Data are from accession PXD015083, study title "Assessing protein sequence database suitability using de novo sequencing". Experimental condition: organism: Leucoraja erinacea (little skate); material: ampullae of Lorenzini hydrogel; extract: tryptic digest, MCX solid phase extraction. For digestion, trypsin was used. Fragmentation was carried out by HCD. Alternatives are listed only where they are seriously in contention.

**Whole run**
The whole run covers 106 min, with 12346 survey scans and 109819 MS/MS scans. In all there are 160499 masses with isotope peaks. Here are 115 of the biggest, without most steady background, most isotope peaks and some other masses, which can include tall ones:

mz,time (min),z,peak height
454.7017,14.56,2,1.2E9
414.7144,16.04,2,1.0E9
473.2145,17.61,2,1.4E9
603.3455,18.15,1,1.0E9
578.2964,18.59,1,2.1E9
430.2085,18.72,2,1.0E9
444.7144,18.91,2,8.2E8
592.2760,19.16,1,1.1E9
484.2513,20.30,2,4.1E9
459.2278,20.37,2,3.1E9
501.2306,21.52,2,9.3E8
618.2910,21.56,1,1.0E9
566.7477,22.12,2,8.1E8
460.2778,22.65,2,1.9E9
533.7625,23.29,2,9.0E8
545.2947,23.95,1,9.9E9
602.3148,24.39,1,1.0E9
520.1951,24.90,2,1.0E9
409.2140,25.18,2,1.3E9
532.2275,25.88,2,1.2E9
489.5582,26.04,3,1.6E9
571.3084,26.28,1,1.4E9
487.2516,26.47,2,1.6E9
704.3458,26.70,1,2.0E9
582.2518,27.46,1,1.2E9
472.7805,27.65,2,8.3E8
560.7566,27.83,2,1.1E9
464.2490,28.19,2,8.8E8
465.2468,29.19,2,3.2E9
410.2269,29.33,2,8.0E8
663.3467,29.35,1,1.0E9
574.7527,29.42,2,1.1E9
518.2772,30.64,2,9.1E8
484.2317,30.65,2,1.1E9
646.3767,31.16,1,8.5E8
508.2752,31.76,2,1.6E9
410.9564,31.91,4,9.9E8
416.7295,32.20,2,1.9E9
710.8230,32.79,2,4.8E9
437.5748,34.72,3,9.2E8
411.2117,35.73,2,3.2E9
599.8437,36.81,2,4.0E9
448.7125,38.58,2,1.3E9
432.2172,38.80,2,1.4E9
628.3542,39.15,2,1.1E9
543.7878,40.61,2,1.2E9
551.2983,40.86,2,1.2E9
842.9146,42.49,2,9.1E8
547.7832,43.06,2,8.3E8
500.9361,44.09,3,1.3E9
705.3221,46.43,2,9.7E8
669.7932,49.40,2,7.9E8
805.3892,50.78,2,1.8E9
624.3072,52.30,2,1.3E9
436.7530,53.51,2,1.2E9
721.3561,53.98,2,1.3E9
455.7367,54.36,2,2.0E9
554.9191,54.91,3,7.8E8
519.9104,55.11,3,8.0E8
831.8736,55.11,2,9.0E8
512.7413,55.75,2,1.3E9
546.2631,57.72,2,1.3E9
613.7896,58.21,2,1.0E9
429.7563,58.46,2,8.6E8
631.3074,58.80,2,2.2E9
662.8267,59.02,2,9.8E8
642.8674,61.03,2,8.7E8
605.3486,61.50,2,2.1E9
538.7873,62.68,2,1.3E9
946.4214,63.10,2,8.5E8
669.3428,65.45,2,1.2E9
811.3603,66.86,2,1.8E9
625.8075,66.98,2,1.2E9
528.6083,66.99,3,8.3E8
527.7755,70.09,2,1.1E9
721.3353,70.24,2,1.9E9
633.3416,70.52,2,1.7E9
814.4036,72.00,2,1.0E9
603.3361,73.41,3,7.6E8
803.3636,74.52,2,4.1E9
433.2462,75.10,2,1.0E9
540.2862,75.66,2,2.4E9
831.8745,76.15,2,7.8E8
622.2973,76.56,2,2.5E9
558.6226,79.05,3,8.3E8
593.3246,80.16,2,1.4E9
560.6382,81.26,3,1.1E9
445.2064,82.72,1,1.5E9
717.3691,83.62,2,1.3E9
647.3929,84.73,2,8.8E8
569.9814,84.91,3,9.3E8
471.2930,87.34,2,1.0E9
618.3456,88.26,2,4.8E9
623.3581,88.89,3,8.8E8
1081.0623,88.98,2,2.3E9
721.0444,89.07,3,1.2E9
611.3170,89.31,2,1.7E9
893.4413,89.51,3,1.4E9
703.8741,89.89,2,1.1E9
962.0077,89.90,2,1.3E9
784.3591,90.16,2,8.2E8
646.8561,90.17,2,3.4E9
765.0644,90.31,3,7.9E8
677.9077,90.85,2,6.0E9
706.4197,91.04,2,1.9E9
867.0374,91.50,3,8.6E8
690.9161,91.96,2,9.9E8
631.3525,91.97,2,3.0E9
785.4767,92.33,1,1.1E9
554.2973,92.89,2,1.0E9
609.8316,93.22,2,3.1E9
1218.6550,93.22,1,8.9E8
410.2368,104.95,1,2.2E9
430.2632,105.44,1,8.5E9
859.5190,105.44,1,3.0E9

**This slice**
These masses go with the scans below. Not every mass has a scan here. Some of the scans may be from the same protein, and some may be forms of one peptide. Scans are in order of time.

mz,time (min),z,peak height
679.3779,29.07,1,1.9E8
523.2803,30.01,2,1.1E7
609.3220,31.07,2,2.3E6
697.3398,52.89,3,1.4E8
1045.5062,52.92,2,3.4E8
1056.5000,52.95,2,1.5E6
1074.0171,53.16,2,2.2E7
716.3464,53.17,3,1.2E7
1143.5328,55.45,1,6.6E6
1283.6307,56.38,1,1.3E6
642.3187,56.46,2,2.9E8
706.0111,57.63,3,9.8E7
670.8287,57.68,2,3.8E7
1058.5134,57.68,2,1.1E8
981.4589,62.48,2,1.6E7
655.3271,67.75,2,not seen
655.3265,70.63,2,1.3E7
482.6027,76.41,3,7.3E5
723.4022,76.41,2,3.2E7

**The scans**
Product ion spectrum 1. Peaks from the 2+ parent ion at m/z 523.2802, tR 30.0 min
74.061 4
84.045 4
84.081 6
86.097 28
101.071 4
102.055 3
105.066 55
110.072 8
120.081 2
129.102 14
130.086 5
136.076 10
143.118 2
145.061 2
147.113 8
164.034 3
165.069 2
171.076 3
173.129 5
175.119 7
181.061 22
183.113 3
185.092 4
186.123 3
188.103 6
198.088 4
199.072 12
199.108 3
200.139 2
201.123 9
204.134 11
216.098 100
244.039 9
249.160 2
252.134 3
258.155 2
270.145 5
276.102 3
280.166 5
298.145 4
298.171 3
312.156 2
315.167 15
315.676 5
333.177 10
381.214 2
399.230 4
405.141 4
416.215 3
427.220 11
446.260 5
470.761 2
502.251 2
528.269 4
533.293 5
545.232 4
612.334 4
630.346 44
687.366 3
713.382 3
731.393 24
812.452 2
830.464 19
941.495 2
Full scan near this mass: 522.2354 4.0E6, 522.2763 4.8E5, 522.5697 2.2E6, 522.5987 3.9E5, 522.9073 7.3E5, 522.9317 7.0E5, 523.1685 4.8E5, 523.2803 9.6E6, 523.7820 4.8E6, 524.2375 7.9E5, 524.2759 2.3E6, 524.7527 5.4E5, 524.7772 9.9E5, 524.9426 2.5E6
Rank 1: SQVTPSLEGK - firm, 99%
Labelled peaks: y1 +K at 147.11; y2 +G at 204.13; y3 +E at 333.18; y4 +L at 446.26; y5 +S at 533.29; y6 +P at 630.35; y6++ at 315.68; y7 +T at 731.39; y8 +V at 830.46; b2 +SQ at 216.10; b3 +V at 315.17; b4 +T at 416.22; b7 +PSL at 713.38; y1-H2O at 129.10; y1-NH3 at 130.09; y2-H2O at 186.12; y6-H2O at 612.33; y8-H2O at 812.45; y9-NH3 at 941.50; y9-H2O++ at 470.76; b2-H2O at 198.09; b2-NH3 at 199.07; a2 at 188.10; internal VT-CO at 173.13; internal VT-H2O at 183.11; internal PS at 185.09; internal TP at 199.11; internal VT at 201.12; internal PSLE at 427.22; T immonium at 74.06; E-H2O immonium at 84.05; K-NH3 immonium at 84.08; L/I immonium at 86.10; Q immonium at 101.07; E immonium at 102.06

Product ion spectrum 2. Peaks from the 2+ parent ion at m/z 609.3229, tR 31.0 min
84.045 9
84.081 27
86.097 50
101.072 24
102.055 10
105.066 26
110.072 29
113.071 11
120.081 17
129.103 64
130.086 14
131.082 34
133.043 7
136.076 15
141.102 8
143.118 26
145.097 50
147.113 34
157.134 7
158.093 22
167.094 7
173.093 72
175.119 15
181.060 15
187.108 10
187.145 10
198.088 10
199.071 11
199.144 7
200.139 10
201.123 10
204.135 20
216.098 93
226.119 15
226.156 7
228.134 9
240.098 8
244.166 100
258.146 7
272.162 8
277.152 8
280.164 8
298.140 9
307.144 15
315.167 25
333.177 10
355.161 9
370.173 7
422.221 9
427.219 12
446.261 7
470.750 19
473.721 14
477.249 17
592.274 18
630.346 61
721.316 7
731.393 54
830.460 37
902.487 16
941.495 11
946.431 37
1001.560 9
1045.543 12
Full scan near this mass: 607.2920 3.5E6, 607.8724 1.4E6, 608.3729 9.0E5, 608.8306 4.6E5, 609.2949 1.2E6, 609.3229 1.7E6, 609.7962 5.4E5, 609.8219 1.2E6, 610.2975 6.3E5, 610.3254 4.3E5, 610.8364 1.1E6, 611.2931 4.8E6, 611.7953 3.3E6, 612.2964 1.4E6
Compared with scan 1, the neutral mass is about 172.09 Da heavier. Recurring here: that scan's y1, y2, y3, y4, y6, y7 and y8.
Rank 1: TASQVTPSLEGK - firm, 99%
Labelled peaks: y1 +K at 147.11; y2 +G at 204.14; y3 +E at 333.18; y4 +L at 446.26; y6 +PS at 630.35; y7 +T at 731.39; y8 +V at 830.46; y10 +SQ at 1045.54; b2 +TA at 173.09; y1-H2O at 129.10; y1-NH3 at 130.09; y2-NH3 at 187.11; y3-H2O at 315.17; y9-NH3 at 941.50; b4-H2O at 370.17; a2 at 145.10; internal PSLE at 427.22; E-H2O immonium at 84.05; K-NH3 immonium at 84.08; L/I immonium at 86.10; Q immonium at 101.07; E immonium at 102.06

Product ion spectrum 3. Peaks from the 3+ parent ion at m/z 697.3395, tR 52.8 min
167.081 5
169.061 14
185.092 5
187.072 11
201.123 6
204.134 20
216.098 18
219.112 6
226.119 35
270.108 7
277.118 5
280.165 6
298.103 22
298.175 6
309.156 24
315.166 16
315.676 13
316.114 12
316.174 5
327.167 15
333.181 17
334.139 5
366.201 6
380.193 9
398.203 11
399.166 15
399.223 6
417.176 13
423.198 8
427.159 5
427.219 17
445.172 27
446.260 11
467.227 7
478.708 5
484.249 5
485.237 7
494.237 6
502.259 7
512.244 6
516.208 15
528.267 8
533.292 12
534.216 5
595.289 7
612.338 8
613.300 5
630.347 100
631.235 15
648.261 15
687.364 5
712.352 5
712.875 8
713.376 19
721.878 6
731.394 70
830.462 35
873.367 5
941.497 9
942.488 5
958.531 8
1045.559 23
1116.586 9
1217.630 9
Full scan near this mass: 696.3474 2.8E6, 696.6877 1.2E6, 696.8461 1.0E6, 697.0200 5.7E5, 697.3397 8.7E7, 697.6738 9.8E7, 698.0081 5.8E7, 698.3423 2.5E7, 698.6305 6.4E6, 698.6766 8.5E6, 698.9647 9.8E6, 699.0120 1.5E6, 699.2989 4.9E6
Compared with scan 2, the neutral mass is about 872.37 Da heavier. The peaks in common include that scan's y2, y4, y6, y7, y8 and y10.
Rank 1: EGEFANPQTASQVTPSLEGK - firm, 99%
Labelled peaks: y2 +GK at 204.13; y4 +LE at 446.26; y5 +S at 533.29; y6 +P at 630.35; y6++ at 315.68; y7 +T at 731.39; y7++ at 366.20; y8 +V at 830.46; y10 +SQ at 1045.56; y11 +A at 1116.59; y12 +T at 1217.63; y14++ +PQ at 721.88; b2 +EG at 187.07; b3 +E at 316.11; b5 +FA at 534.22; b6 +N at 648.26; b8 +PQ at 873.37; y3-H2O at 315.17; y6-H2O at 612.34; y7-H2O at 713.38; y9-NH3 at 941.50; y14-H2O++ at 712.88; b2-H2O at 169.06; b3-H2O at 298.10; b4-H2O at 445.17; b5-H2O at 516.21; b6-NH3 at 631.24; internal PS-H2O at 167.08; internal PS at 185.09; internal VT at 201.12; internal SQ at 216.10; internal FA at 219.11; internal PQ at 226.12; internal EF at 277.12; internal VTP-H2O at 280.17; internal VTP at 298.18; internal PQT-H2O at 309.16; internal PQT at 327.17; internal GEF at 334.14; internal PQTA at 398.20; internal TPSL at 399.22; internal PSLE at 427.22; internal PQTAS at 485.24

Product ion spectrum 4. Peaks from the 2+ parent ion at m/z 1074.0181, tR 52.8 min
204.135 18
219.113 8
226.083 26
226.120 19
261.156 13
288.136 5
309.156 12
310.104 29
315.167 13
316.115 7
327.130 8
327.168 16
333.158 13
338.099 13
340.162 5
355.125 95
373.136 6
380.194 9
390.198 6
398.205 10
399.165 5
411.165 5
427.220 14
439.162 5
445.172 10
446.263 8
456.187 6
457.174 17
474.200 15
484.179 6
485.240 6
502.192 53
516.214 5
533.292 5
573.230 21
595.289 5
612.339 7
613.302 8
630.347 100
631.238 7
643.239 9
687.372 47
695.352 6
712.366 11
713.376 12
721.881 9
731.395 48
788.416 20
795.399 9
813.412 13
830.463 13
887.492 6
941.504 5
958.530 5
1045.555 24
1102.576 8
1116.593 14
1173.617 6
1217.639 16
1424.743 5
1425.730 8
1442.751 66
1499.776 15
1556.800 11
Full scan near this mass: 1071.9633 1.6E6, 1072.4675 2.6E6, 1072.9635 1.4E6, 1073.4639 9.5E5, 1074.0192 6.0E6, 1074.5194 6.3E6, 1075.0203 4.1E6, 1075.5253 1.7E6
Rank 1: [Carbamidomethyl]-EGEFANPQTASQVTPSLEGK - tentative, 40%
Labelled peaks: y2 +GK at 204.14; y4 +LE at 446.26; y5 +S at 533.29; y6 +P at 630.35; y7 +T at 731.40; y8 +V at 830.46; y9 +Q at 958.53; y10 +S at 1045.56; y11 +A at 1116.59; y12 +T at 1217.64; y14 +PQ at 1442.75; y14++ at 721.88; y15 +N at 1556.80; b3 +[Carbamidomethyl]-EGE at 373.14; y3-H2O at 315.17; y6-H2O at 612.34; y9-NH3 at 941.50; y14-H2O at 1424.74; y14-NH3 at 1425.73; b2-H2O at 226.08; b3-H2O at 355.13; b4-H2O at 502.19; b5-H2O at 573.23; internal FA at 219.11; internal PQ at 226.12; internal PQT-H2O at 309.16; internal PQT at 327.17; internal FAN at 333.16; internal NPQ at 340.16; internal PQTA at 398.21; internal PSLE at 427.22; internal PQTAS at 485.24

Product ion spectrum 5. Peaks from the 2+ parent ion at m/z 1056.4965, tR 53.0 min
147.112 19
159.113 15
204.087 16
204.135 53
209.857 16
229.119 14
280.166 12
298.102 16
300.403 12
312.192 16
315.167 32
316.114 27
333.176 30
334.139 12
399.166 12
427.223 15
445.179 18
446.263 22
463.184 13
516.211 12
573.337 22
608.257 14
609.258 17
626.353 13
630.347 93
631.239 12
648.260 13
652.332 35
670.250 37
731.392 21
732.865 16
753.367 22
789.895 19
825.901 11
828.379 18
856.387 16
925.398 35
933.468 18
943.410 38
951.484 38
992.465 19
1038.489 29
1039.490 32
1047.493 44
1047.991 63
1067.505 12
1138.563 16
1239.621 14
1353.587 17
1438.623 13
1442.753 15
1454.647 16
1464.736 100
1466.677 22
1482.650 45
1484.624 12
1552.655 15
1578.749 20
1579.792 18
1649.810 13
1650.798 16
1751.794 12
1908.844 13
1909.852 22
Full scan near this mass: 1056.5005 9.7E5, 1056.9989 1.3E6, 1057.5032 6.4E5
Rank 1: no reliable match

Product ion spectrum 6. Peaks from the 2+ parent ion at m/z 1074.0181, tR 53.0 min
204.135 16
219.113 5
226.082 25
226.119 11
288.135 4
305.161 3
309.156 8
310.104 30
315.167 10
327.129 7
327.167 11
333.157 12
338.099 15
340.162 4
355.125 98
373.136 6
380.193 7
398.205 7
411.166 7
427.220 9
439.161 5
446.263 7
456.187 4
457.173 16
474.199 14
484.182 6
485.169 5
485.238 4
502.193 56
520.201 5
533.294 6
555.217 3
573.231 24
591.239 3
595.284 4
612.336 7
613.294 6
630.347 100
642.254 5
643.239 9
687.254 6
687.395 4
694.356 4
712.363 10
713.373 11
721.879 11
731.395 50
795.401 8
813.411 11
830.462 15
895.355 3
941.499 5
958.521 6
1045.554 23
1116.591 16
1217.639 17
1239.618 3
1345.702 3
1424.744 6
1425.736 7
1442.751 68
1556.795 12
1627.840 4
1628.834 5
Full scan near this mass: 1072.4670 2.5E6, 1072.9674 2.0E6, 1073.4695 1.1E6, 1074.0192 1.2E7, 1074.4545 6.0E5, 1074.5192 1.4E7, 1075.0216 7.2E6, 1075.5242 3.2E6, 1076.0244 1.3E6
Rank 1: [Carbamidomethyl]-EGEFANPQTASQVTPSLEGK - speculative, 35%
Labelled peaks: y2 +GK at 204.14; y4 +LE at 446.26; y5 +S at 533.29; y6 +P at 630.35; y7 +T at 731.40; y8 +V at 830.46; y9 +Q at 958.52; y10 +S at 1045.55; y11 +A at 1116.59; y12 +T at 1217.64; y13 +Q at 1345.70; y14 +P at 1442.75; y14++ at 721.88; y15 +N at 1556.80; y16 +A at 1627.84; b3 +[Carbamidomethyl]-EGE at 373.14; b4 +F at 520.20; b5 +A at 591.24; y3-H2O at 315.17; y6-H2O at 612.34; y9-NH3 at 941.50; y14-H2O at 1424.74; y14-NH3 at 1425.74; b2-H2O at 226.08; b3-H2O at 355.13; b4-H2O at 502.19; b5-H2O at 573.23; internal FA at 219.11; internal PQ at 226.12; internal PQT-H2O at 309.16; internal PQT at 327.17; internal FAN at 333.16; internal NPQ at 340.16; internal PQTA at 398.21; internal PSLE at 427.22; internal PQTAS at 485.24; internal PQTASQ at 613.29; y16 iso1 at 1628.83

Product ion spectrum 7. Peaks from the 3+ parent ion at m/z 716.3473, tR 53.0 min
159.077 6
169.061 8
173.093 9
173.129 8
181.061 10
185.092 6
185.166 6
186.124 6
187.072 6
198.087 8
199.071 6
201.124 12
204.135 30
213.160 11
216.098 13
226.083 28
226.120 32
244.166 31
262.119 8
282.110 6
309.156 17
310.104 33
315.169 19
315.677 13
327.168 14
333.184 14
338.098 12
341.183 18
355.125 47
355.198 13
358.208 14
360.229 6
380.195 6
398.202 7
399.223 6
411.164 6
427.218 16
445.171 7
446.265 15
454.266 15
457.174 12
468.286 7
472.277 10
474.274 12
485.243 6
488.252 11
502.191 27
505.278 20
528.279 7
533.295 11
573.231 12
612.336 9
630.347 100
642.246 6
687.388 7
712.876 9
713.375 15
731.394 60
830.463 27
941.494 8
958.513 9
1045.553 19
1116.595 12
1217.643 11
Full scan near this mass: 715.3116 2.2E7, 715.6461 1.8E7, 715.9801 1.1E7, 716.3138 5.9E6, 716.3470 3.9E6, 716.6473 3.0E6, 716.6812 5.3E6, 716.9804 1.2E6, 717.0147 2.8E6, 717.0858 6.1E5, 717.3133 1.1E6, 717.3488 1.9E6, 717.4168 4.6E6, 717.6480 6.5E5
Against scan 3, this peptide measures about 57.02 Da heavier. Recurring here: scan 3's y5, y6, y6++, y7, y8, y10, y11 and y12.
Rank 1: [Carbamidomethyl]-EGEFANPQTASQVTPSLEGK - fair, 70%
Labelled peaks: y2 +GK at 204.14; y4 +LE at 446.27; y5 +S at 533.30; y6 +P at 630.35; y6++ at 315.68; y7 +T at 731.39; y8 +V at 830.46; y9 +Q at 958.51; y10 +S at 1045.55; y11 +A at 1116.60; y12 +T at 1217.64; b1 +[Carbamidomethyl]-E at 187.07; y2-H2O at 186.12; y3-H2O at 315.17; y6-H2O at 612.34; y9-NH3 at 941.49; y14-H2O++ at 712.88; b2-H2O at 226.08; b3-H2O at 355.13; b4-H2O at 502.19; b5-H2O at 573.23; a1 at 159.08; a2 at 216.10; internal TA at 173.09; internal VT-CO at 173.13; internal PS at 185.09; internal VT at 201.12; internal PQ at 226.12; internal PQT-H2O at 309.16; internal PQT at 327.17; internal PQTA at 398.20; internal TPSL at 399.22; internal PSLE at 427.22; y14-H2O++ iso1 at 713.38

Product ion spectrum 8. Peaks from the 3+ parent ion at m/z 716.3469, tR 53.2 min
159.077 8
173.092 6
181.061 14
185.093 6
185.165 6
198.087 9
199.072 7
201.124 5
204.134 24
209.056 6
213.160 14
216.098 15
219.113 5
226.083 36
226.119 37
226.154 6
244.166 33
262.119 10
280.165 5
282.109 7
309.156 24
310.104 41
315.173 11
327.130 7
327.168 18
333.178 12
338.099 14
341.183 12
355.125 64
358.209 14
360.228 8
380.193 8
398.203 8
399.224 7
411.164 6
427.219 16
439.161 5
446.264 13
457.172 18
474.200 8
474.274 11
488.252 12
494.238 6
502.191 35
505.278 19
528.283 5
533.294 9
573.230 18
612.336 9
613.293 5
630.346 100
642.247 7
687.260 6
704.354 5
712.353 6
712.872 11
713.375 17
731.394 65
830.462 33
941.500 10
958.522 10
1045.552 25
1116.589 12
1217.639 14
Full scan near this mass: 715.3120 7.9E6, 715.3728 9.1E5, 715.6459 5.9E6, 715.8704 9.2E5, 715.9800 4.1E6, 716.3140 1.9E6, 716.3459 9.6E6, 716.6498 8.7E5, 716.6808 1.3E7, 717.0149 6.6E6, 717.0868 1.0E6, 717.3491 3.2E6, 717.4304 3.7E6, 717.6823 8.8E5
Against scan 3, this peptide measures about 57.02 Da heavier. Shared peaks include scan 3's y4, y5, y6, y7, y8, y10, y11 and y12.
Rank 1: [Carbamidomethyl]-EGEFANPQTASQVTPSLEGK - tentative, 60%
Labelled peaks: y2 +GK at 204.13; y3 +E at 333.18; y4 +L at 446.26; y5 +S at 533.29; y6 +P at 630.35; y7 +T at 731.39; y8 +V at 830.46; y9 +Q at 958.52; y10 +S at 1045.55; y11 +A at 1116.59; y12 +T at 1217.64; y6-H2O at 612.34; y9-NH3 at 941.50; y14-H2O++ at 712.87; b2-H2O at 226.08; b3-H2O at 355.13; b4-H2O at 502.19; b5-H2O at 573.23; a1 at 159.08; a2 at 216.10; internal TA at 173.09; internal PS at 185.09; internal VT at 201.12; internal FA at 219.11; internal PQ at 226.12; internal PQT-H2O at 309.16; internal PQT at 327.17; internal PQTA at 398.20; internal TPSL at 399.22; internal PSLE at 427.22; internal PQTASQ at 613.29; y14-H2O++ iso1 at 713.38

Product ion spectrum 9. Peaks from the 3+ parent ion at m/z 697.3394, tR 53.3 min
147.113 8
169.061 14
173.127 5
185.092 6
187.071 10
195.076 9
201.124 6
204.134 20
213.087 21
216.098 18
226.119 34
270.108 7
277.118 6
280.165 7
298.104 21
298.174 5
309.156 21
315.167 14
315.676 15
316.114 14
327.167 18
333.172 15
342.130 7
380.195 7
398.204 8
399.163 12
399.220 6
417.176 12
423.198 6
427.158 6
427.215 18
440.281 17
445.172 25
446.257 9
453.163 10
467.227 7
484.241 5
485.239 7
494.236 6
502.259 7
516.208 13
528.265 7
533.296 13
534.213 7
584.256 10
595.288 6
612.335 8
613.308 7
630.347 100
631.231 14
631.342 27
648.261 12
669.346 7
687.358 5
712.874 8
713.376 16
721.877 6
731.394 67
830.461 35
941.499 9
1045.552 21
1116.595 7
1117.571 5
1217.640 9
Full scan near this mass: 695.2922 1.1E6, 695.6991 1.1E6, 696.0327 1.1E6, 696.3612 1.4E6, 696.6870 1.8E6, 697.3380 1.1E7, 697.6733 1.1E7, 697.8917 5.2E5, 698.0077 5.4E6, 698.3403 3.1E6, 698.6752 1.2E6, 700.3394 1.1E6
Same precursor as scan 3. Shared peaks include scan 3's y6, y6++, y7, y8, y10, y11, y12 and y14++.
Rank 1: EGEFANPQTASQVTPSLEGK - firm, 99%
Labelled peaks: y1 +K at 147.11; y2 +G at 204.13; y4 +LE at 446.26; y5 +S at 533.30; y6 +P at 630.35; y6++ at 315.68; y7 +T at 731.39; y8 +V at 830.46; y10 +SQ at 1045.55; y11 +A at 1116.60; y12 +T at 1217.64; y14++ +PQ at 721.88; b2 +EG at 187.07; b3 +E at 316.11; b5 +FA at 534.21; b6 +N at 648.26; y3-H2O at 315.17; y6-H2O at 612.34; y7-H2O at 713.38; y9-NH3 at 941.50; y14-H2O++ at 712.87; b2-H2O at 169.06; b3-H2O at 298.10; b4-H2O at 445.17; b5-H2O at 516.21; b6-NH3 at 631.23; internal VT-CO at 173.13; internal PS at 185.09; internal VT at 201.12; internal SQ at 216.10; internal PQ at 226.12; internal EF at 277.12; internal VTP-H2O at 280.17; internal VTP at 298.17; internal PQT-H2O at 309.16; internal PQT at 327.17; internal PQTA at 398.20; internal PSLE at 427.22; internal PSLEG at 484.24; internal PQTAS at 485.24

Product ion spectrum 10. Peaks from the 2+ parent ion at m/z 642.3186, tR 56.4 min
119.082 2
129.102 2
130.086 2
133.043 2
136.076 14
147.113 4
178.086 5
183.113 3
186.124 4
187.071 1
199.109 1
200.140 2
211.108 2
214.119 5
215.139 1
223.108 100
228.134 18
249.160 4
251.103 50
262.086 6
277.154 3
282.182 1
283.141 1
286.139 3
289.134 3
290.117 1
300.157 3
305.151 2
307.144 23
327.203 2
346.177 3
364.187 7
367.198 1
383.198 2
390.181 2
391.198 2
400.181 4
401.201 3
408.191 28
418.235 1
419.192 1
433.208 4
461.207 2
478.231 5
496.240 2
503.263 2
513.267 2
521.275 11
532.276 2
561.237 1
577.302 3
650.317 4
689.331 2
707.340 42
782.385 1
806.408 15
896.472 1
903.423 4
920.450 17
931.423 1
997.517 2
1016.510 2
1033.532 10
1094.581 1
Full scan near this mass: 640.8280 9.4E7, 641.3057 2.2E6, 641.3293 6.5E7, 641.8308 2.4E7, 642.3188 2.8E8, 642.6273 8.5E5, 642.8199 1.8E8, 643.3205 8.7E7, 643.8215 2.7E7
Rank 1: SYLNVGEITC[Carbamidomethyl]K - firm, 99%
Labelled peaks: y1 +K at 147.11; y2 +C[Carbamidomethyl] at 307.14; y3 +T at 408.19; y4 +I at 521.28; y5 +E at 650.32; y6 +G at 707.34; y7 +V at 806.41; y8 +N at 920.45; y9 +L at 1033.53; b2 +SY at 251.10; b3 +L at 364.19; b4 +N at 478.23; b5 +V at 577.30; y1-H2O at 129.10; y1-NH3 at 130.09; y2-H2O at 289.13; y2-NH3 at 290.12; y3-H2O at 390.18; y4-H2O at 503.26; y6-H2O at 689.33; y8-NH3 at 903.42; y9-NH3 at 1016.51; b3-H2O at 346.18; b4-NH3 at 461.21; a2 at 223.11; internal NV-CO at 186.12; internal GE at 187.07; internal LN-CO at 200.14; internal NV at 214.12; internal IT at 215.14; internal LN at 228.13; internal YL-CO at 249.16; internal TC[Carbamidomethyl] at 262.09; internal YL at 277.15; internal VGE at 286.14; internal GEI at 300.16; internal LNV at 327.20; internal YLN at 391.20; internal NVGE at 400.18; internal GEIT at 401.20; C(cam) immonium at 133.04; Y immonium at 136.08

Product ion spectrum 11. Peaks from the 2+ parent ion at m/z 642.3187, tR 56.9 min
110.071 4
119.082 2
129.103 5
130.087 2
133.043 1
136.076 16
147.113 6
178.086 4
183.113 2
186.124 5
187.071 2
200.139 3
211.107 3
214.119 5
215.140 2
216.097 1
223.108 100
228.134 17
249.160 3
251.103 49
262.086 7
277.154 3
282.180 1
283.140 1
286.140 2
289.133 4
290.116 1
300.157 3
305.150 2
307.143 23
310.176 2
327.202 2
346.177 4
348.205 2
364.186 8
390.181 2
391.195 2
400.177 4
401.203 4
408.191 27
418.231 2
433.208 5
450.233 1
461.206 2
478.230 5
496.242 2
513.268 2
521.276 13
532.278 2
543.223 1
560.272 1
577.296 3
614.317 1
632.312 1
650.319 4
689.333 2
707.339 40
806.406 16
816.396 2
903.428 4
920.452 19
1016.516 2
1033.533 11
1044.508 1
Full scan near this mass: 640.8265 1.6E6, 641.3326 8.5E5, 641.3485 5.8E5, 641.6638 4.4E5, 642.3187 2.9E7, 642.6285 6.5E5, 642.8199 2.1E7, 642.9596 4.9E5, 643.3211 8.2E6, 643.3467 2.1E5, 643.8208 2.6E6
The same precursor as scan 10. Shared peaks include that scan's y2, y3, y4, y5, y6, y7, y8 and y9.
Rank 1: SYLNVGEITC[Carbamidomethyl]K - firm, 99%
Labelled peaks: y1 +K at 147.11; y2 +C[Carbamidomethyl] at 307.14; y3 +T at 408.19; y4 +I at 521.28; y5 +E at 650.32; y6 +G at 707.34; y7 +V at 806.41; y8 +N at 920.45; y9 +L at 1033.53; b2 +SY at 251.10; b3 +L at 364.19; b4 +N at 478.23; b5 +V at 577.30; y1-H2O at 129.10; y1-NH3 at 130.09; y2-H2O at 289.13; y2-NH3 at 290.12; y3-H2O at 390.18; y5-H2O at 632.31; y6-H2O at 689.33; y8-NH3 at 903.43; y9-NH3 at 1016.52; b3-H2O at 346.18; b4-NH3 at 461.21; b5-NH3 at 560.27; a2 at 223.11; a4 at 450.23; internal NV-CO at 186.12; internal GE at 187.07; internal LN-CO at 200.14; internal NV at 214.12; internal IT at 215.14; internal LN at 228.13; internal YL-CO at 249.16; internal TC[Carbamidomethyl] at 262.09; internal YL at 277.15; internal VGE at 286.14; internal GEI at 300.16; internal LNV at 327.20; internal YLN at 391.20; internal GEIT at 401.20; C(cam) immonium at 133.04; Y immonium at 136.08

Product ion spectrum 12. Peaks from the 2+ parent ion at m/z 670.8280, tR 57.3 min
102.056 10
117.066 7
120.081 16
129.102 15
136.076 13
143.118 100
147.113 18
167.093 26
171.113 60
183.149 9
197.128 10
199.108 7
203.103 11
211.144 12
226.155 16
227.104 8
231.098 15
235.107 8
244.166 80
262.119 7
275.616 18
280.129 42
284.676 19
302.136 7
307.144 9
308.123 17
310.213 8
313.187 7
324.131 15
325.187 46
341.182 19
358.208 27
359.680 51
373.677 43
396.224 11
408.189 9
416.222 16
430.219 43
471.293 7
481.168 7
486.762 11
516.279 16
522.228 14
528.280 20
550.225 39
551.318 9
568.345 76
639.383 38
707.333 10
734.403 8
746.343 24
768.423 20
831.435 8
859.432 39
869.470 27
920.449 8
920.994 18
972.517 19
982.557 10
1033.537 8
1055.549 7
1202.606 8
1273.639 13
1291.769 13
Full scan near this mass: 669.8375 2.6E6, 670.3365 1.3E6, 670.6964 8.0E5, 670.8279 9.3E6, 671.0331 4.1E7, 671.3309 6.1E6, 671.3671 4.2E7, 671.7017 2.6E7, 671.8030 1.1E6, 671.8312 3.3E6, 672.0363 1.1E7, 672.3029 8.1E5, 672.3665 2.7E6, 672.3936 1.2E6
Rank 1: [Carbamidomethyl]-SYLNVGEITC[Carbamidomethyl]K - speculative, 30%
Labelled peaks: y1 +K at 147.11; y2 +C[Carbamidomethyl] at 307.14; y3 +T at 408.19; y6 +GEI at 707.33; y8 +NV at 920.45; y9 +L at 1033.54; b2 +[Carbamidomethyl]-SY at 308.12; y1-H2O at 129.10; a1 at 117.07; a2 at 280.13; E immonium at 102.06; Y immonium at 136.08

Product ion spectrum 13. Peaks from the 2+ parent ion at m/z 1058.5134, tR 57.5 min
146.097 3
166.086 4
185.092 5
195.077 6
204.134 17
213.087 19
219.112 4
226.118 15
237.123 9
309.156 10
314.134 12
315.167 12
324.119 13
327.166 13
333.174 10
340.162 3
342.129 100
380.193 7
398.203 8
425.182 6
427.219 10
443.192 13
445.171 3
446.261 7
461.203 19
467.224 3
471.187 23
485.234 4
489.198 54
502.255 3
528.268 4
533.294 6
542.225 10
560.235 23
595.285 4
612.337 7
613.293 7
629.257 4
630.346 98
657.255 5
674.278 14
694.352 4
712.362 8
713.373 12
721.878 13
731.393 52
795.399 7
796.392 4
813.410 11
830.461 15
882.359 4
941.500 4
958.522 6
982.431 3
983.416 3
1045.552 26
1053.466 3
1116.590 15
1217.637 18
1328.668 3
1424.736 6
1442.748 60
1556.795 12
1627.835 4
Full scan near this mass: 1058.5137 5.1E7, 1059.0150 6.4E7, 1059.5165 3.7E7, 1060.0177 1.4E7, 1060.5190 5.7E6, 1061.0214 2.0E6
Relative to scan 3, this peptide measures about 26.02 Da heavier. The peaks in common include that scan's y5, y6, y7, y8, y10, y11, y12 and y14++. Moved by the same mass: that scan's b2 to 213.09, b3 to 342.13, b5 to 560.24, b6 to 674.28.
Rank 1: [Delta:H(2)C(2)]-EGEFANPQTASQVTPSLEGK - fair, 80%
Labelled peaks: y2 +GK at 204.13; y3 +E at 333.17; y4 +L at 446.26; y5 +S at 533.29; y6 +P at 630.35; y7 +T at 731.39; y8 +V at 830.46; y9 +Q at 958.52; y10 +S at 1045.55; y11 +A at 1116.59; y12 +T at 1217.64; y14 +PQ at 1442.75; y14++ at 721.88; y15 +N at 1556.80; y16 +A at 1627.84; b2 +[Delta:H(2)C(2)]-EG at 213.09; b3 +E at 342.13; b4 +F at 489.20; b5 +A at 560.24; b6 +N at 674.28; y3-H2O at 315.17; y6-H2O at 612.34; y9-NH3 at 941.50; y13-NH3 at 1328.67; y14-H2O at 1424.74; b2-H2O at 195.08; b3-H2O at 324.12; b4-H2O at 471.19; b5-H2O at 542.23; b6-NH3 at 657.26; b8-NH3 at 882.36; b9-H2O at 982.43; b9-NH3 at 983.42; b10-H2O at 1053.47; a2 at 185.09; a3 at 314.13; a4 at 461.20; internal FA at 219.11; internal PQ at 226.12; internal PQT-H2O at 309.16; internal PQT at 327.17; internal NPQ at 340.16; internal PQTA at 398.20; internal PSLE at 427.22; internal PQTAS at 485.23; internal PQTASQ at 613.29

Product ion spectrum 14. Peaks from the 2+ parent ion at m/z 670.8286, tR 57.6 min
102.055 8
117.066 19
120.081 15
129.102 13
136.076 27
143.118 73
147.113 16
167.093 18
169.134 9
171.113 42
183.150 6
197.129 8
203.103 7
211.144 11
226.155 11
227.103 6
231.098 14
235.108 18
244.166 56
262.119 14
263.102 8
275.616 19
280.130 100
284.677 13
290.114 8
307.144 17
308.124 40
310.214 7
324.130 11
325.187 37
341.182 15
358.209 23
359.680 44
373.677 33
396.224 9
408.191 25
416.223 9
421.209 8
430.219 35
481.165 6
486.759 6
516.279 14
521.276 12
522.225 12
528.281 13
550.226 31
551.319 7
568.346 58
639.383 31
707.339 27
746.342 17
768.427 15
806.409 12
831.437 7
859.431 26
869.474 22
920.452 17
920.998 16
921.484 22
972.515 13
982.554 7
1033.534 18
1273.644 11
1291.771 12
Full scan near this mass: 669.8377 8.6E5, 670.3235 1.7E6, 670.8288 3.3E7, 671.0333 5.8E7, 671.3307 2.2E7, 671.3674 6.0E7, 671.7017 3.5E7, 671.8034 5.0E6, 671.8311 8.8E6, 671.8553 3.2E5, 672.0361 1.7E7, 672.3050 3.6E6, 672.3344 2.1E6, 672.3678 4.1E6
Relative to scan 11, this peptide measures about 57.02 Da heavier. Recurring here: scan 11's y1, y2, y3, y4, y6, y7, y8 and y9. Shifted by that mass: scan 11's b2 to 308.12, b3 to 421.21.
Rank 1: [Carbamidomethyl]-SYLNVGEITC[Carbamidomethyl]K - fair, 65%
Labelled peaks: y1 +K at 147.11; y2 +C[Carbamidomethyl] at 307.14; y3 +T at 408.19; y4 +I at 521.28; y6 +GE at 707.34; y7 +V at 806.41; y8 +N at 920.45; y9 +L at 1033.53; b2 +[Carbamidomethyl]-SY at 308.12; b3 +L at 421.21; y1-H2O at 129.10; b2-H2O at 290.11; a1 at 117.07; a2 at 280.13; E immonium at 102.06; Y immonium at 136.08

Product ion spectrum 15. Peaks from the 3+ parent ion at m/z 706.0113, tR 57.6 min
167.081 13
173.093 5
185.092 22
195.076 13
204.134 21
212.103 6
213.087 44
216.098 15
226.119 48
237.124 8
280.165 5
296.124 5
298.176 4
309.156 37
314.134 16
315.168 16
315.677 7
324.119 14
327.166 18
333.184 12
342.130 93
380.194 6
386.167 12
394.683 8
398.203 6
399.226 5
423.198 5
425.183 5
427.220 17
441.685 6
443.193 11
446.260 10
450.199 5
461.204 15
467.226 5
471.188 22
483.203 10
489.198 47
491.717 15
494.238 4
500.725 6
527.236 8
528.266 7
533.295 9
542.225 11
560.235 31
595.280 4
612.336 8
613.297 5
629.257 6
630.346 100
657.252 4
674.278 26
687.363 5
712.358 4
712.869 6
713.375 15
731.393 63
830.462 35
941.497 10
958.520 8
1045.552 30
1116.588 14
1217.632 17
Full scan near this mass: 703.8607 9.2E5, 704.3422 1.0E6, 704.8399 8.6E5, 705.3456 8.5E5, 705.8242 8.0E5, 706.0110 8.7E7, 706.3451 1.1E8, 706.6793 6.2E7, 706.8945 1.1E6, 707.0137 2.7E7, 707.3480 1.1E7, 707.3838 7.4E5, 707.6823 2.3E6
Relative to scan 3, the neutral mass is about 26.02 Da heavier. Recurring here: that scan's y5, y6, y6++, y7, y8, y10, y11 and y12. Shifted by that mass: that scan's b2 to 213.09, b3 to 342.13, b5 to 560.24, b6 to 674.28.
Rank 1: [Delta:H(2)C(2)]-EGEFANPQTASQVTPSLEGK - good, 90%
Labelled peaks: y2 +GK at 204.13; y4 +LE at 446.26; y5 +S at 533.30; y6 +P at 630.35; y6++ at 315.68; y7 +T at 731.39; y8 +V at 830.46; y9 +Q at 958.52; y10 +S at 1045.55; y11 +A at 1116.59; y12 +T at 1217.63; b2 +[Delta:H(2)C(2)]-EG at 213.09; b3 +E at 342.13; b4 +F at 489.20; b5 +A at 560.24; b6 +N at 674.28; y3-H2O at 315.17; y6-H2O at 612.34; y9-NH3 at 941.50; y14-H2O++ at 712.87; b2-H2O at 195.08; b3-H2O at 324.12; b4-H2O at 471.19; b5-H2O at 542.23; b6-NH3 at 657.25; a2 at 185.09; a3 at 314.13; a4 at 461.20; internal TA at 173.09; internal NP at 212.10; internal SQ at 216.10; internal PQ at 226.12; internal VTP-H2O at 280.17; internal VTP at 298.18; internal PQT-H2O at 309.16; internal PQT at 327.17; internal PQTA at 398.20; internal TPSL at 399.23; internal PSLE at 427.22; internal PQTASQ at 613.30

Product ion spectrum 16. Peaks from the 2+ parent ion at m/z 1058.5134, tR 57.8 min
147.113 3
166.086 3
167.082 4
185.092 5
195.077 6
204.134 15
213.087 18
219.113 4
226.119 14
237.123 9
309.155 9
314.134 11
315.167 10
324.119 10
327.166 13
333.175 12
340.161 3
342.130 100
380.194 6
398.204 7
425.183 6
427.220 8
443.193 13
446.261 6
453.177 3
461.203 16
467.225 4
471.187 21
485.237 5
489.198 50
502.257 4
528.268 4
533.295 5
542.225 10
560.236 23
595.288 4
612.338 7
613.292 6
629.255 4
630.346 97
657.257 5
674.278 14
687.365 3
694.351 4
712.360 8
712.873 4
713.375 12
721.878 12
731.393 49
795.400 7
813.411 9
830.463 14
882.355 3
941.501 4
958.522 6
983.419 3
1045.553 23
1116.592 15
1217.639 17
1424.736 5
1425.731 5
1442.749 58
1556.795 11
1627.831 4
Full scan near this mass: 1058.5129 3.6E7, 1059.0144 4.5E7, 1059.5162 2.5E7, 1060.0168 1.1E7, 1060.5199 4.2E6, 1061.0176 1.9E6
Same neutral mass as scan 15, at another charge and at about the same time. Shared peaks include that scan's y5, y6, y7, y8, y9, y10, y11 and y12.
Rank 1: [Delta:H(2)C(2)]-EGEFANPQTASQVTPSLEGK - good, 85%
Labelled peaks: y1 +K at 147.11; y2 +G at 204.13; y3 +E at 333.18; y4 +L at 446.26; y5 +S at 533.30; y6 +P at 630.35; y7 +T at 731.39; y8 +V at 830.46; y9 +Q at 958.52; y10 +S at 1045.55; y11 +A at 1116.59; y12 +T at 1217.64; y14 +PQ at 1442.75; y14++ at 721.88; y15 +N at 1556.80; y16 +A at 1627.83; b2 +[Delta:H(2)C(2)]-EG at 213.09; b3 +E at 342.13; b4 +F at 489.20; b5 +A at 560.24; b6 +N at 674.28; y3-H2O at 315.17; y6-H2O at 612.34; y9-NH3 at 941.50; y14-H2O at 1424.74; y14-NH3 at 1425.73; y14-H2O++ at 712.87; b2-H2O at 195.08; b3-H2O at 324.12; b4-H2O at 471.19; b5-H2O at 542.23; b6-NH3 at 657.26; b9-NH3 at 983.42; a2 at 185.09; a3 at 314.13; a4 at 461.20; internal FA at 219.11; internal PQ at 226.12; internal PQT-H2O at 309.16; internal PQT at 327.17; internal NPQ at 340.16; internal PQTA at 398.20; internal PSLE at 427.22; internal PQTAS at 485.24; internal PQTASQ at 613.29

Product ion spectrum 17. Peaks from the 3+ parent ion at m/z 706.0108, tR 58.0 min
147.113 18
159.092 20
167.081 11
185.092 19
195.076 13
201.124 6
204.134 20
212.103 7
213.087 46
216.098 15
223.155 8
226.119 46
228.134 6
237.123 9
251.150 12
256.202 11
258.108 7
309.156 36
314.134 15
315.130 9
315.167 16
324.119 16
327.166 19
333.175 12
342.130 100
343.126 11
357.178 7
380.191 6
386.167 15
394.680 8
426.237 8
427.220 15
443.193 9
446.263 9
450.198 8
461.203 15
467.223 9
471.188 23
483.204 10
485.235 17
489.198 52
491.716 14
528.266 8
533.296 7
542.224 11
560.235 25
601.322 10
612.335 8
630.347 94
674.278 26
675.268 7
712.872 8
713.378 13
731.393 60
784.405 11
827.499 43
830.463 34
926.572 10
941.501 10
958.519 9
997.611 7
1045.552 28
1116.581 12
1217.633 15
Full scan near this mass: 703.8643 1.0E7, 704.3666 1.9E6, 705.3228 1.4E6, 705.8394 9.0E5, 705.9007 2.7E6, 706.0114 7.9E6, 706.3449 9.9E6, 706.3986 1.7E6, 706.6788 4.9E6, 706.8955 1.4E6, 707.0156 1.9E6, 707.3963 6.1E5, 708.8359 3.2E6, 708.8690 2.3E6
The same precursor as scan 15 and at about the same time. Shared peaks include that scan's y5, y6, y7, y8, y9, y10, y11 and y12.
Rank 1: [Delta:H(2)C(2)]-EGEFANPQTASQVTPSLEGK - good, 90%
Labelled peaks: y1 +K at 147.11; y2 +G at 204.13; y3 +E at 333.18; y4 +L at 446.26; y5 +S at 533.30; y6 +P at 630.35; y7 +T at 731.39; y8 +V at 830.46; y9 +Q at 958.52; y10 +S at 1045.55; y11 +A at 1116.58; y12 +T at 1217.63; b2 +[Delta:H(2)C(2)]-EG at 213.09; b3 +E at 342.13; b4 +F at 489.20; b5 +A at 560.24; b6 +N at 674.28; y3-H2O at 315.17; y6-H2O at 612.34; y7-H2O at 713.38; y9-NH3 at 941.50; y14-H2O++ at 712.87; b2-H2O at 195.08; b3-H2O at 324.12; b4-H2O at 471.19; b5-H2O at 542.22; a2 at 185.09; a3 at 314.13; a4 at 461.20; internal VT at 201.12; internal NP at 212.10; internal SQ at 216.10; internal PQ at 226.12; internal QV at 228.13; internal PQT-H2O at 309.16; internal PQT at 327.17; internal QVTP at 426.24; internal PSLE at 427.22; internal PQTAS at 485.24

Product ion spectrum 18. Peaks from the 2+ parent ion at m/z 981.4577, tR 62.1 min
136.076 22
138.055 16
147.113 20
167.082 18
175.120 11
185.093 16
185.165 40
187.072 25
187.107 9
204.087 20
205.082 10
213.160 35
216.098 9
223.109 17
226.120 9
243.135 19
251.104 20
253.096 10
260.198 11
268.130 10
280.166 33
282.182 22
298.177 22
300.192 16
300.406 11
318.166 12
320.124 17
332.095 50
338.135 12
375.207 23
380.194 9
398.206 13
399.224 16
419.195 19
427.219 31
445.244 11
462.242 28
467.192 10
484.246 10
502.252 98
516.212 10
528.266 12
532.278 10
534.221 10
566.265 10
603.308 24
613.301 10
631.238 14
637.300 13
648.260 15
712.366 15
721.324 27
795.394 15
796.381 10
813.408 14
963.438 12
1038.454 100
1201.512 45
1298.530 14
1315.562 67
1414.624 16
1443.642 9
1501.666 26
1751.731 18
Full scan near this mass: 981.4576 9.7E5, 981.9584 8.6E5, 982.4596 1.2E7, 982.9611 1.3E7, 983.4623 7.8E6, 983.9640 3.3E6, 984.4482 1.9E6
Compared with scan 9, the neutral mass is about 128.10 Da lighter. Recurring here: that scan's b2, b5 and b6. Moved by the same mass: that scan's y4 to 318.17 (y3 here), y6 to 502.25 (y5 here).
Rank 1: EGEFANPQTASQVTPSLEG - good, 90%
Labelled peaks: y2 +EG at 205.08; y3 +L at 318.17; y5 +PS at 502.25; b2 +EG at 187.07; b5 +EFA at 534.22; b6 +N at 648.26; y5-H2O at 484.25; y8-NH3 at 813.41; b5-H2O at 516.21; b6-NH3 at 631.24; b14-NH3 at 1443.64

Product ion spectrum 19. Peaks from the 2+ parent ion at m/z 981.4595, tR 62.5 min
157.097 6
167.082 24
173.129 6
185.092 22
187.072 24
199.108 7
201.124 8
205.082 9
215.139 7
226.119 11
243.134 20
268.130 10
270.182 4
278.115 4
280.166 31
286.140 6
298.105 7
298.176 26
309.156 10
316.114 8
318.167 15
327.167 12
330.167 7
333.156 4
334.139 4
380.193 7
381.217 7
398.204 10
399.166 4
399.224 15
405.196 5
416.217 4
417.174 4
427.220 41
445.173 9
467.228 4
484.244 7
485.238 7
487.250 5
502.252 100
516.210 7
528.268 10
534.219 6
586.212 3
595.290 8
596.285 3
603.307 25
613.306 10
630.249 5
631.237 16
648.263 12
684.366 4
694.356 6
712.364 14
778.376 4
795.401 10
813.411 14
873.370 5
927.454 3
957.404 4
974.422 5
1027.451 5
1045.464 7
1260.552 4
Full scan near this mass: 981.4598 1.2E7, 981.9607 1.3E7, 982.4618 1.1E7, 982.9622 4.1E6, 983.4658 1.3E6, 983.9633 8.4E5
Same precursor as scan 18 and at about the same time. Shared peaks include that scan's b2, b5, b6, y2, y3 and y5.
Rank 1: EGEFANPQTASQVTPSLEG - firm, 99%
Labelled peaks: y2 +EG at 205.08; y3 +L at 318.17; y4 +S at 405.20; y5 +P at 502.25; b2 +EG at 187.07; b3 +E at 316.11; b5 +FA at 534.22; b6 +N at 648.26; b8 +PQ at 873.37; b9 +T at 974.42; b10 +A at 1045.46; b12 +SQ at 1260.55; y5-H2O at 484.24; b3-H2O at 298.11; b4-H2O at 445.17; b5-H2O at 516.21; b6-H2O at 630.25; b6-NH3 at 631.24; b9-NH3 at 957.40; b10-H2O at 1027.45; internal PS-CO at 157.10; internal PS-H2O at 167.08; internal VT-CO at 173.13; internal PS at 185.09; internal TP at 199.11; internal VT at 201.12; internal LE-CO at 215.14; internal PQ at 226.12; internal LE at 243.13; internal TPS-H2O at 268.13; internal VTP-H2O at 280.17; internal TPS at 286.14; internal VTP at 298.18; internal PQT-H2O at 309.16; internal PQT at 327.17; internal SLE at 330.17; internal FAN at 333.16; internal GEF at 334.14; internal PQTA at 398.20; internal TPSL at 399.22; internal SQVT at 416.22; internal PSLE at 427.22; internal PQTAS at 485.24

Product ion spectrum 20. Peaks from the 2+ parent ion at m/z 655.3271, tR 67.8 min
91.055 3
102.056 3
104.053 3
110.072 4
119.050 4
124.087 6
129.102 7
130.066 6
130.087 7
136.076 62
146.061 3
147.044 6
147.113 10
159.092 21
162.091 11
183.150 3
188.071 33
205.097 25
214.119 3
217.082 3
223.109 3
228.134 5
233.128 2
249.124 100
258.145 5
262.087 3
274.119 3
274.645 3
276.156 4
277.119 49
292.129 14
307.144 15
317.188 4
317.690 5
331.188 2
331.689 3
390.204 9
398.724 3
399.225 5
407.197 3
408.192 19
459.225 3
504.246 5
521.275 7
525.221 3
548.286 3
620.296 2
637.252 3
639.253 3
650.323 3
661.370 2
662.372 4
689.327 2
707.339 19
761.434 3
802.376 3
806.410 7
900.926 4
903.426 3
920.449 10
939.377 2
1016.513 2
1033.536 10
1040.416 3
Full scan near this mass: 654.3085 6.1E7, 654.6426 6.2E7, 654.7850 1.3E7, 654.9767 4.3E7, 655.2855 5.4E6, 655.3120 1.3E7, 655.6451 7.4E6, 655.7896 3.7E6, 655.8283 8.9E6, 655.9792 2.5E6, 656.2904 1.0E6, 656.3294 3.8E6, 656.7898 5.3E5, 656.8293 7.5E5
Compared with scan 11, the neutral mass is about 26.02 Da heavier. The peaks in common include scan 11's y2, y3, y4, y5, y6, y7, y8 and y9. Moved by the same mass: that scan's b2 to 277.12, b3 to 390.20, b4 to 504.25.
Rank 1: [Delta:H(2)C(2)]-SYLNVGEITC[Carbamidomethyl]K - good, 85%
Labelled peaks: y1 +K at 147.11; y2 +C[Carbamidomethyl] at 307.14; y3 +T at 408.19; y4 +I at 521.28; y5 +E at 650.32; y6 +G at 707.34; y7 +V at 806.41; y8 +N at 920.45; y9 +L at 1033.54; b2 +[Delta:H(2)C(2)]-SY at 277.12; b3 +L at 390.20; b4 +N at 504.25; y1-H2O at 129.10; y1-NH3 at 130.09; y6-H2O at 689.33; y8-NH3 at 903.43; y9-NH3 at 1016.51; a2 at 249.12; internal NV at 214.12; internal LN at 228.13; internal TC[Carbamidomethyl] at 262.09; internal VGEI at 399.23; E immonium at 102.06; Y immonium at 136.08

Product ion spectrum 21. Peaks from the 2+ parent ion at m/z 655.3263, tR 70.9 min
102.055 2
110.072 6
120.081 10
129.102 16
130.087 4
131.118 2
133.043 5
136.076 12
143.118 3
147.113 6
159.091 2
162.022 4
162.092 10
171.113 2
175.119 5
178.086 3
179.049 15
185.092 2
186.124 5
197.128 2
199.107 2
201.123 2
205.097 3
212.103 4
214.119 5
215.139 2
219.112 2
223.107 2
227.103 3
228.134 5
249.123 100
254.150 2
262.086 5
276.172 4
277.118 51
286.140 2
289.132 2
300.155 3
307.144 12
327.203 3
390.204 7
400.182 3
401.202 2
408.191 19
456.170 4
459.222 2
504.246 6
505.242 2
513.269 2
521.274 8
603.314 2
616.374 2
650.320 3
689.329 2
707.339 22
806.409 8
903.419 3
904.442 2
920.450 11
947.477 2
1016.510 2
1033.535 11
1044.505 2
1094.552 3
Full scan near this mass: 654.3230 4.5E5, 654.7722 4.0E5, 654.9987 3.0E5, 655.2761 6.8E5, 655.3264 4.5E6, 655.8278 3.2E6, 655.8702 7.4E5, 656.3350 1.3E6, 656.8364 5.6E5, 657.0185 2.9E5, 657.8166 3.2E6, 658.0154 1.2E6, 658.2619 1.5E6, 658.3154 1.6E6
The same precursor as scan 20, but 3 min later. Shared peaks include scan 20's y2, y3, y4, y5, y6, y7, y8 and y9.
Rank 1: [Delta:H(2)C(2)]-SYLNVGEITC[Carbamidomethyl]K - fair, 80%
Labelled peaks: y1 +K at 147.11; y2 +C[Carbamidomethyl] at 307.14; y3 +T at 408.19; y4 +I at 521.27; y5 +E at 650.32; y6 +G at 707.34; y7 +V at 806.41; y8 +N at 920.45; y9 +L at 1033.54; b2 +[Delta:H(2)C(2)]-SY at 277.12; b3 +L at 390.20; b4 +N at 504.25; b5 +V at 603.31; y1-H2O at 129.10; y1-NH3 at 130.09; y2-H2O at 289.13; y6-H2O at 689.33; y8-NH3 at 903.42; y9-NH3 at 1016.51; a2 at 249.12; internal NV-CO at 186.12; internal IT-H2O at 197.13; internal NV at 214.12; internal IT at 215.14; internal LN at 228.13; internal TC[Carbamidomethyl] at 262.09; internal VGE at 286.14; internal GEI at 300.16; internal LNV at 327.20; internal NVGE at 400.18; internal GEIT at 401.20; E immonium at 102.06; C(cam) immonium at 133.04; Y immonium at 136.08

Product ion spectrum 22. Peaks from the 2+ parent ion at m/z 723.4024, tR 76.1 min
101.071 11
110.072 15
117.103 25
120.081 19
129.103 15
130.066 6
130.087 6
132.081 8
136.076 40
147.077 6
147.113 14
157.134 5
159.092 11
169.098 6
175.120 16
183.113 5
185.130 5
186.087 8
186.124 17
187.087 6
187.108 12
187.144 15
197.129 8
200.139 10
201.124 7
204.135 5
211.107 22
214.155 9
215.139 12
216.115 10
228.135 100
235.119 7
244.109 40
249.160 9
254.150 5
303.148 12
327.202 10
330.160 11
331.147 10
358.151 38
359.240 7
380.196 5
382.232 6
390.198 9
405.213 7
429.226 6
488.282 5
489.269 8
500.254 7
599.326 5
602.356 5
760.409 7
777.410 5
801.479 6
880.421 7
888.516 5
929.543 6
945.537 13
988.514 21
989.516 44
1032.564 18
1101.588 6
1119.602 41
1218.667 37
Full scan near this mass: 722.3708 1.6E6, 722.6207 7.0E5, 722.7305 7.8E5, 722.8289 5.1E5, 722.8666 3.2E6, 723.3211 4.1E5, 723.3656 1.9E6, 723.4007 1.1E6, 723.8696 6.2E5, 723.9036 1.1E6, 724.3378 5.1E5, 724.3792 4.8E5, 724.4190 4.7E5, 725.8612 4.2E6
Rank 1: VQVSSGSSLLEALR - firm, 99%
Labelled peaks: y1 +R at 175.12; y3 +AL at 359.24; y4 +E at 488.28; y7 +SLL at 801.48; y8 +S at 888.52; y9 +G at 945.54; y10 +S at 1032.56; y11 +S at 1119.60; y12 +V at 1218.67; b2 +VQ at 228.14; b3 +V at 327.20; y11-H2O at 1101.59; b2-NH3 at 211.11; a2 at 200.14; Q immonium at 101.07

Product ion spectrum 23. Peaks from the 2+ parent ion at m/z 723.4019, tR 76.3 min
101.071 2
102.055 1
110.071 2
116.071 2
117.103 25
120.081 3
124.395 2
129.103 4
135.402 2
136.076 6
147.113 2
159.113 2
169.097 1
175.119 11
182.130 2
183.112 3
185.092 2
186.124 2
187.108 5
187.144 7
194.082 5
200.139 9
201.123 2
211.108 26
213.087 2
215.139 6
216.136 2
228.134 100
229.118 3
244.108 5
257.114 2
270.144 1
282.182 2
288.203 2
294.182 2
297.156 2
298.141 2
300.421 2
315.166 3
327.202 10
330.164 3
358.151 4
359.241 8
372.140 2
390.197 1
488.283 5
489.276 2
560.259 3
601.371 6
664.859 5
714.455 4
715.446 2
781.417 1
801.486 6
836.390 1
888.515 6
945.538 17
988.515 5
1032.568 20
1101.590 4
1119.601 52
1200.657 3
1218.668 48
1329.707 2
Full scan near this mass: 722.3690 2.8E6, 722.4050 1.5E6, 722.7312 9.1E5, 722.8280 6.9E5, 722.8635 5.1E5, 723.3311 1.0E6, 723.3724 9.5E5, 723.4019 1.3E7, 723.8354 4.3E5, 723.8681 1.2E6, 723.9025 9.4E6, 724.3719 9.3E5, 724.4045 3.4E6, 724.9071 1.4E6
The same precursor as scan 22 and at about the same time. The peaks in common include scan 22's y3, y4, y7, y8, y9, y10, y11 and y12.
Rank 1: VQVSSGSSLLEALR - firm, 99%
Labelled peaks: y1 +R at 175.12; y2 +L at 288.20; y3 +A at 359.24; y4 +E at 488.28; y5 +L at 601.37; y6 +L at 714.46; y7 +S at 801.49; y8 +S at 888.52; y9 +G at 945.54; y10 +S at 1032.57; y11 +S at 1119.60; y12 +V at 1218.67; b2 +VQ at 228.13; b3 +V at 327.20; y11-H2O at 1101.59; y12-H2O at 1200.66; y13-NH3 at 1329.71; y13-H2O++ at 664.86; b2-NH3 at 211.11; a2 at 200.14; internal VS-CO at 159.11; internal VS-H2O at 169.10; internal SL-H2O at 183.11; internal VS at 187.11; internal SL at 201.12; internal QVS-H2O at 297.16; internal QVS at 315.17; Q immonium at 101.07; E immonium at 102.06

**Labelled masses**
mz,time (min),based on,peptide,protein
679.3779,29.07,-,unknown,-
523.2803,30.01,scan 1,SQVTPSLEGK,TCN1
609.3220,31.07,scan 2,TASQVTPSLEGK,TCN1
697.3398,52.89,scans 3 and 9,EGEFANPQTASQVTPSLEGK,TCN1
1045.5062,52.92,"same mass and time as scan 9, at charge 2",EGEFANPQTASQVTPSLEGK,TCN1
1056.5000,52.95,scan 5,unknown,-
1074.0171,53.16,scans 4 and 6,[Carbamidomethyl]-EGEFANPQTASQVTPSLEGK (only a guess),"TCN1, if the peptide is right"
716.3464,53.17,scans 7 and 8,[Carbamidomethyl]-EGEFANPQTASQVTPSLEGK (uncertain),"TCN1, if the peptide is right"
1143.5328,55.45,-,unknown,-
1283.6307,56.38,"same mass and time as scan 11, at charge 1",SYLNVGEITC[Carbamidomethyl]K,TCN1
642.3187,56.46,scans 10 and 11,SYLNVGEITC[Carbamidomethyl]K,TCN1
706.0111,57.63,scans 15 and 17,[Delta:H(2)C(2)]-EGEFANPQTASQVTPSLEGK,TCN1
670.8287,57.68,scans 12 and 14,[Carbamidomethyl]-SYLNVGEITC[Carbamidomethyl]K (uncertain),"TCN1, if the peptide is right"
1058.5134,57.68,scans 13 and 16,[Delta:H(2)C(2)]-EGEFANPQTASQVTPSLEGK,TCN1
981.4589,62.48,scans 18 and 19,EGEFANPQTASQVTPSLEG,TCN1
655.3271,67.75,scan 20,[Delta:H(2)C(2)]-SYLNVGEITC[Carbamidomethyl]K,TCN1
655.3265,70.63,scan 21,[Delta:H(2)C(2)]-SYLNVGEITC[Carbamidomethyl]K (uncertain),"TCN1, if the peptide is right"
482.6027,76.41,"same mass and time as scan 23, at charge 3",VQVSSGSSLLEALR,TCN1
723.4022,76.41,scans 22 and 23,VQVSSGSSLLEALR,TCN1

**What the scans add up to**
- Scans 1, 2, 3, 9, 10, 11, 15, 16, 17, 18, 19, 20, 22 and 23: 6 peptides of Transcobalamin 1 (TCN1, A0A0B4UD87, Leucoraja erinaceus). These scans cover residues 260-290 and 334-347 of its 417 residues. Scans 4, 6, 7, 8, 12, 13, 14 and 21 may belong here too.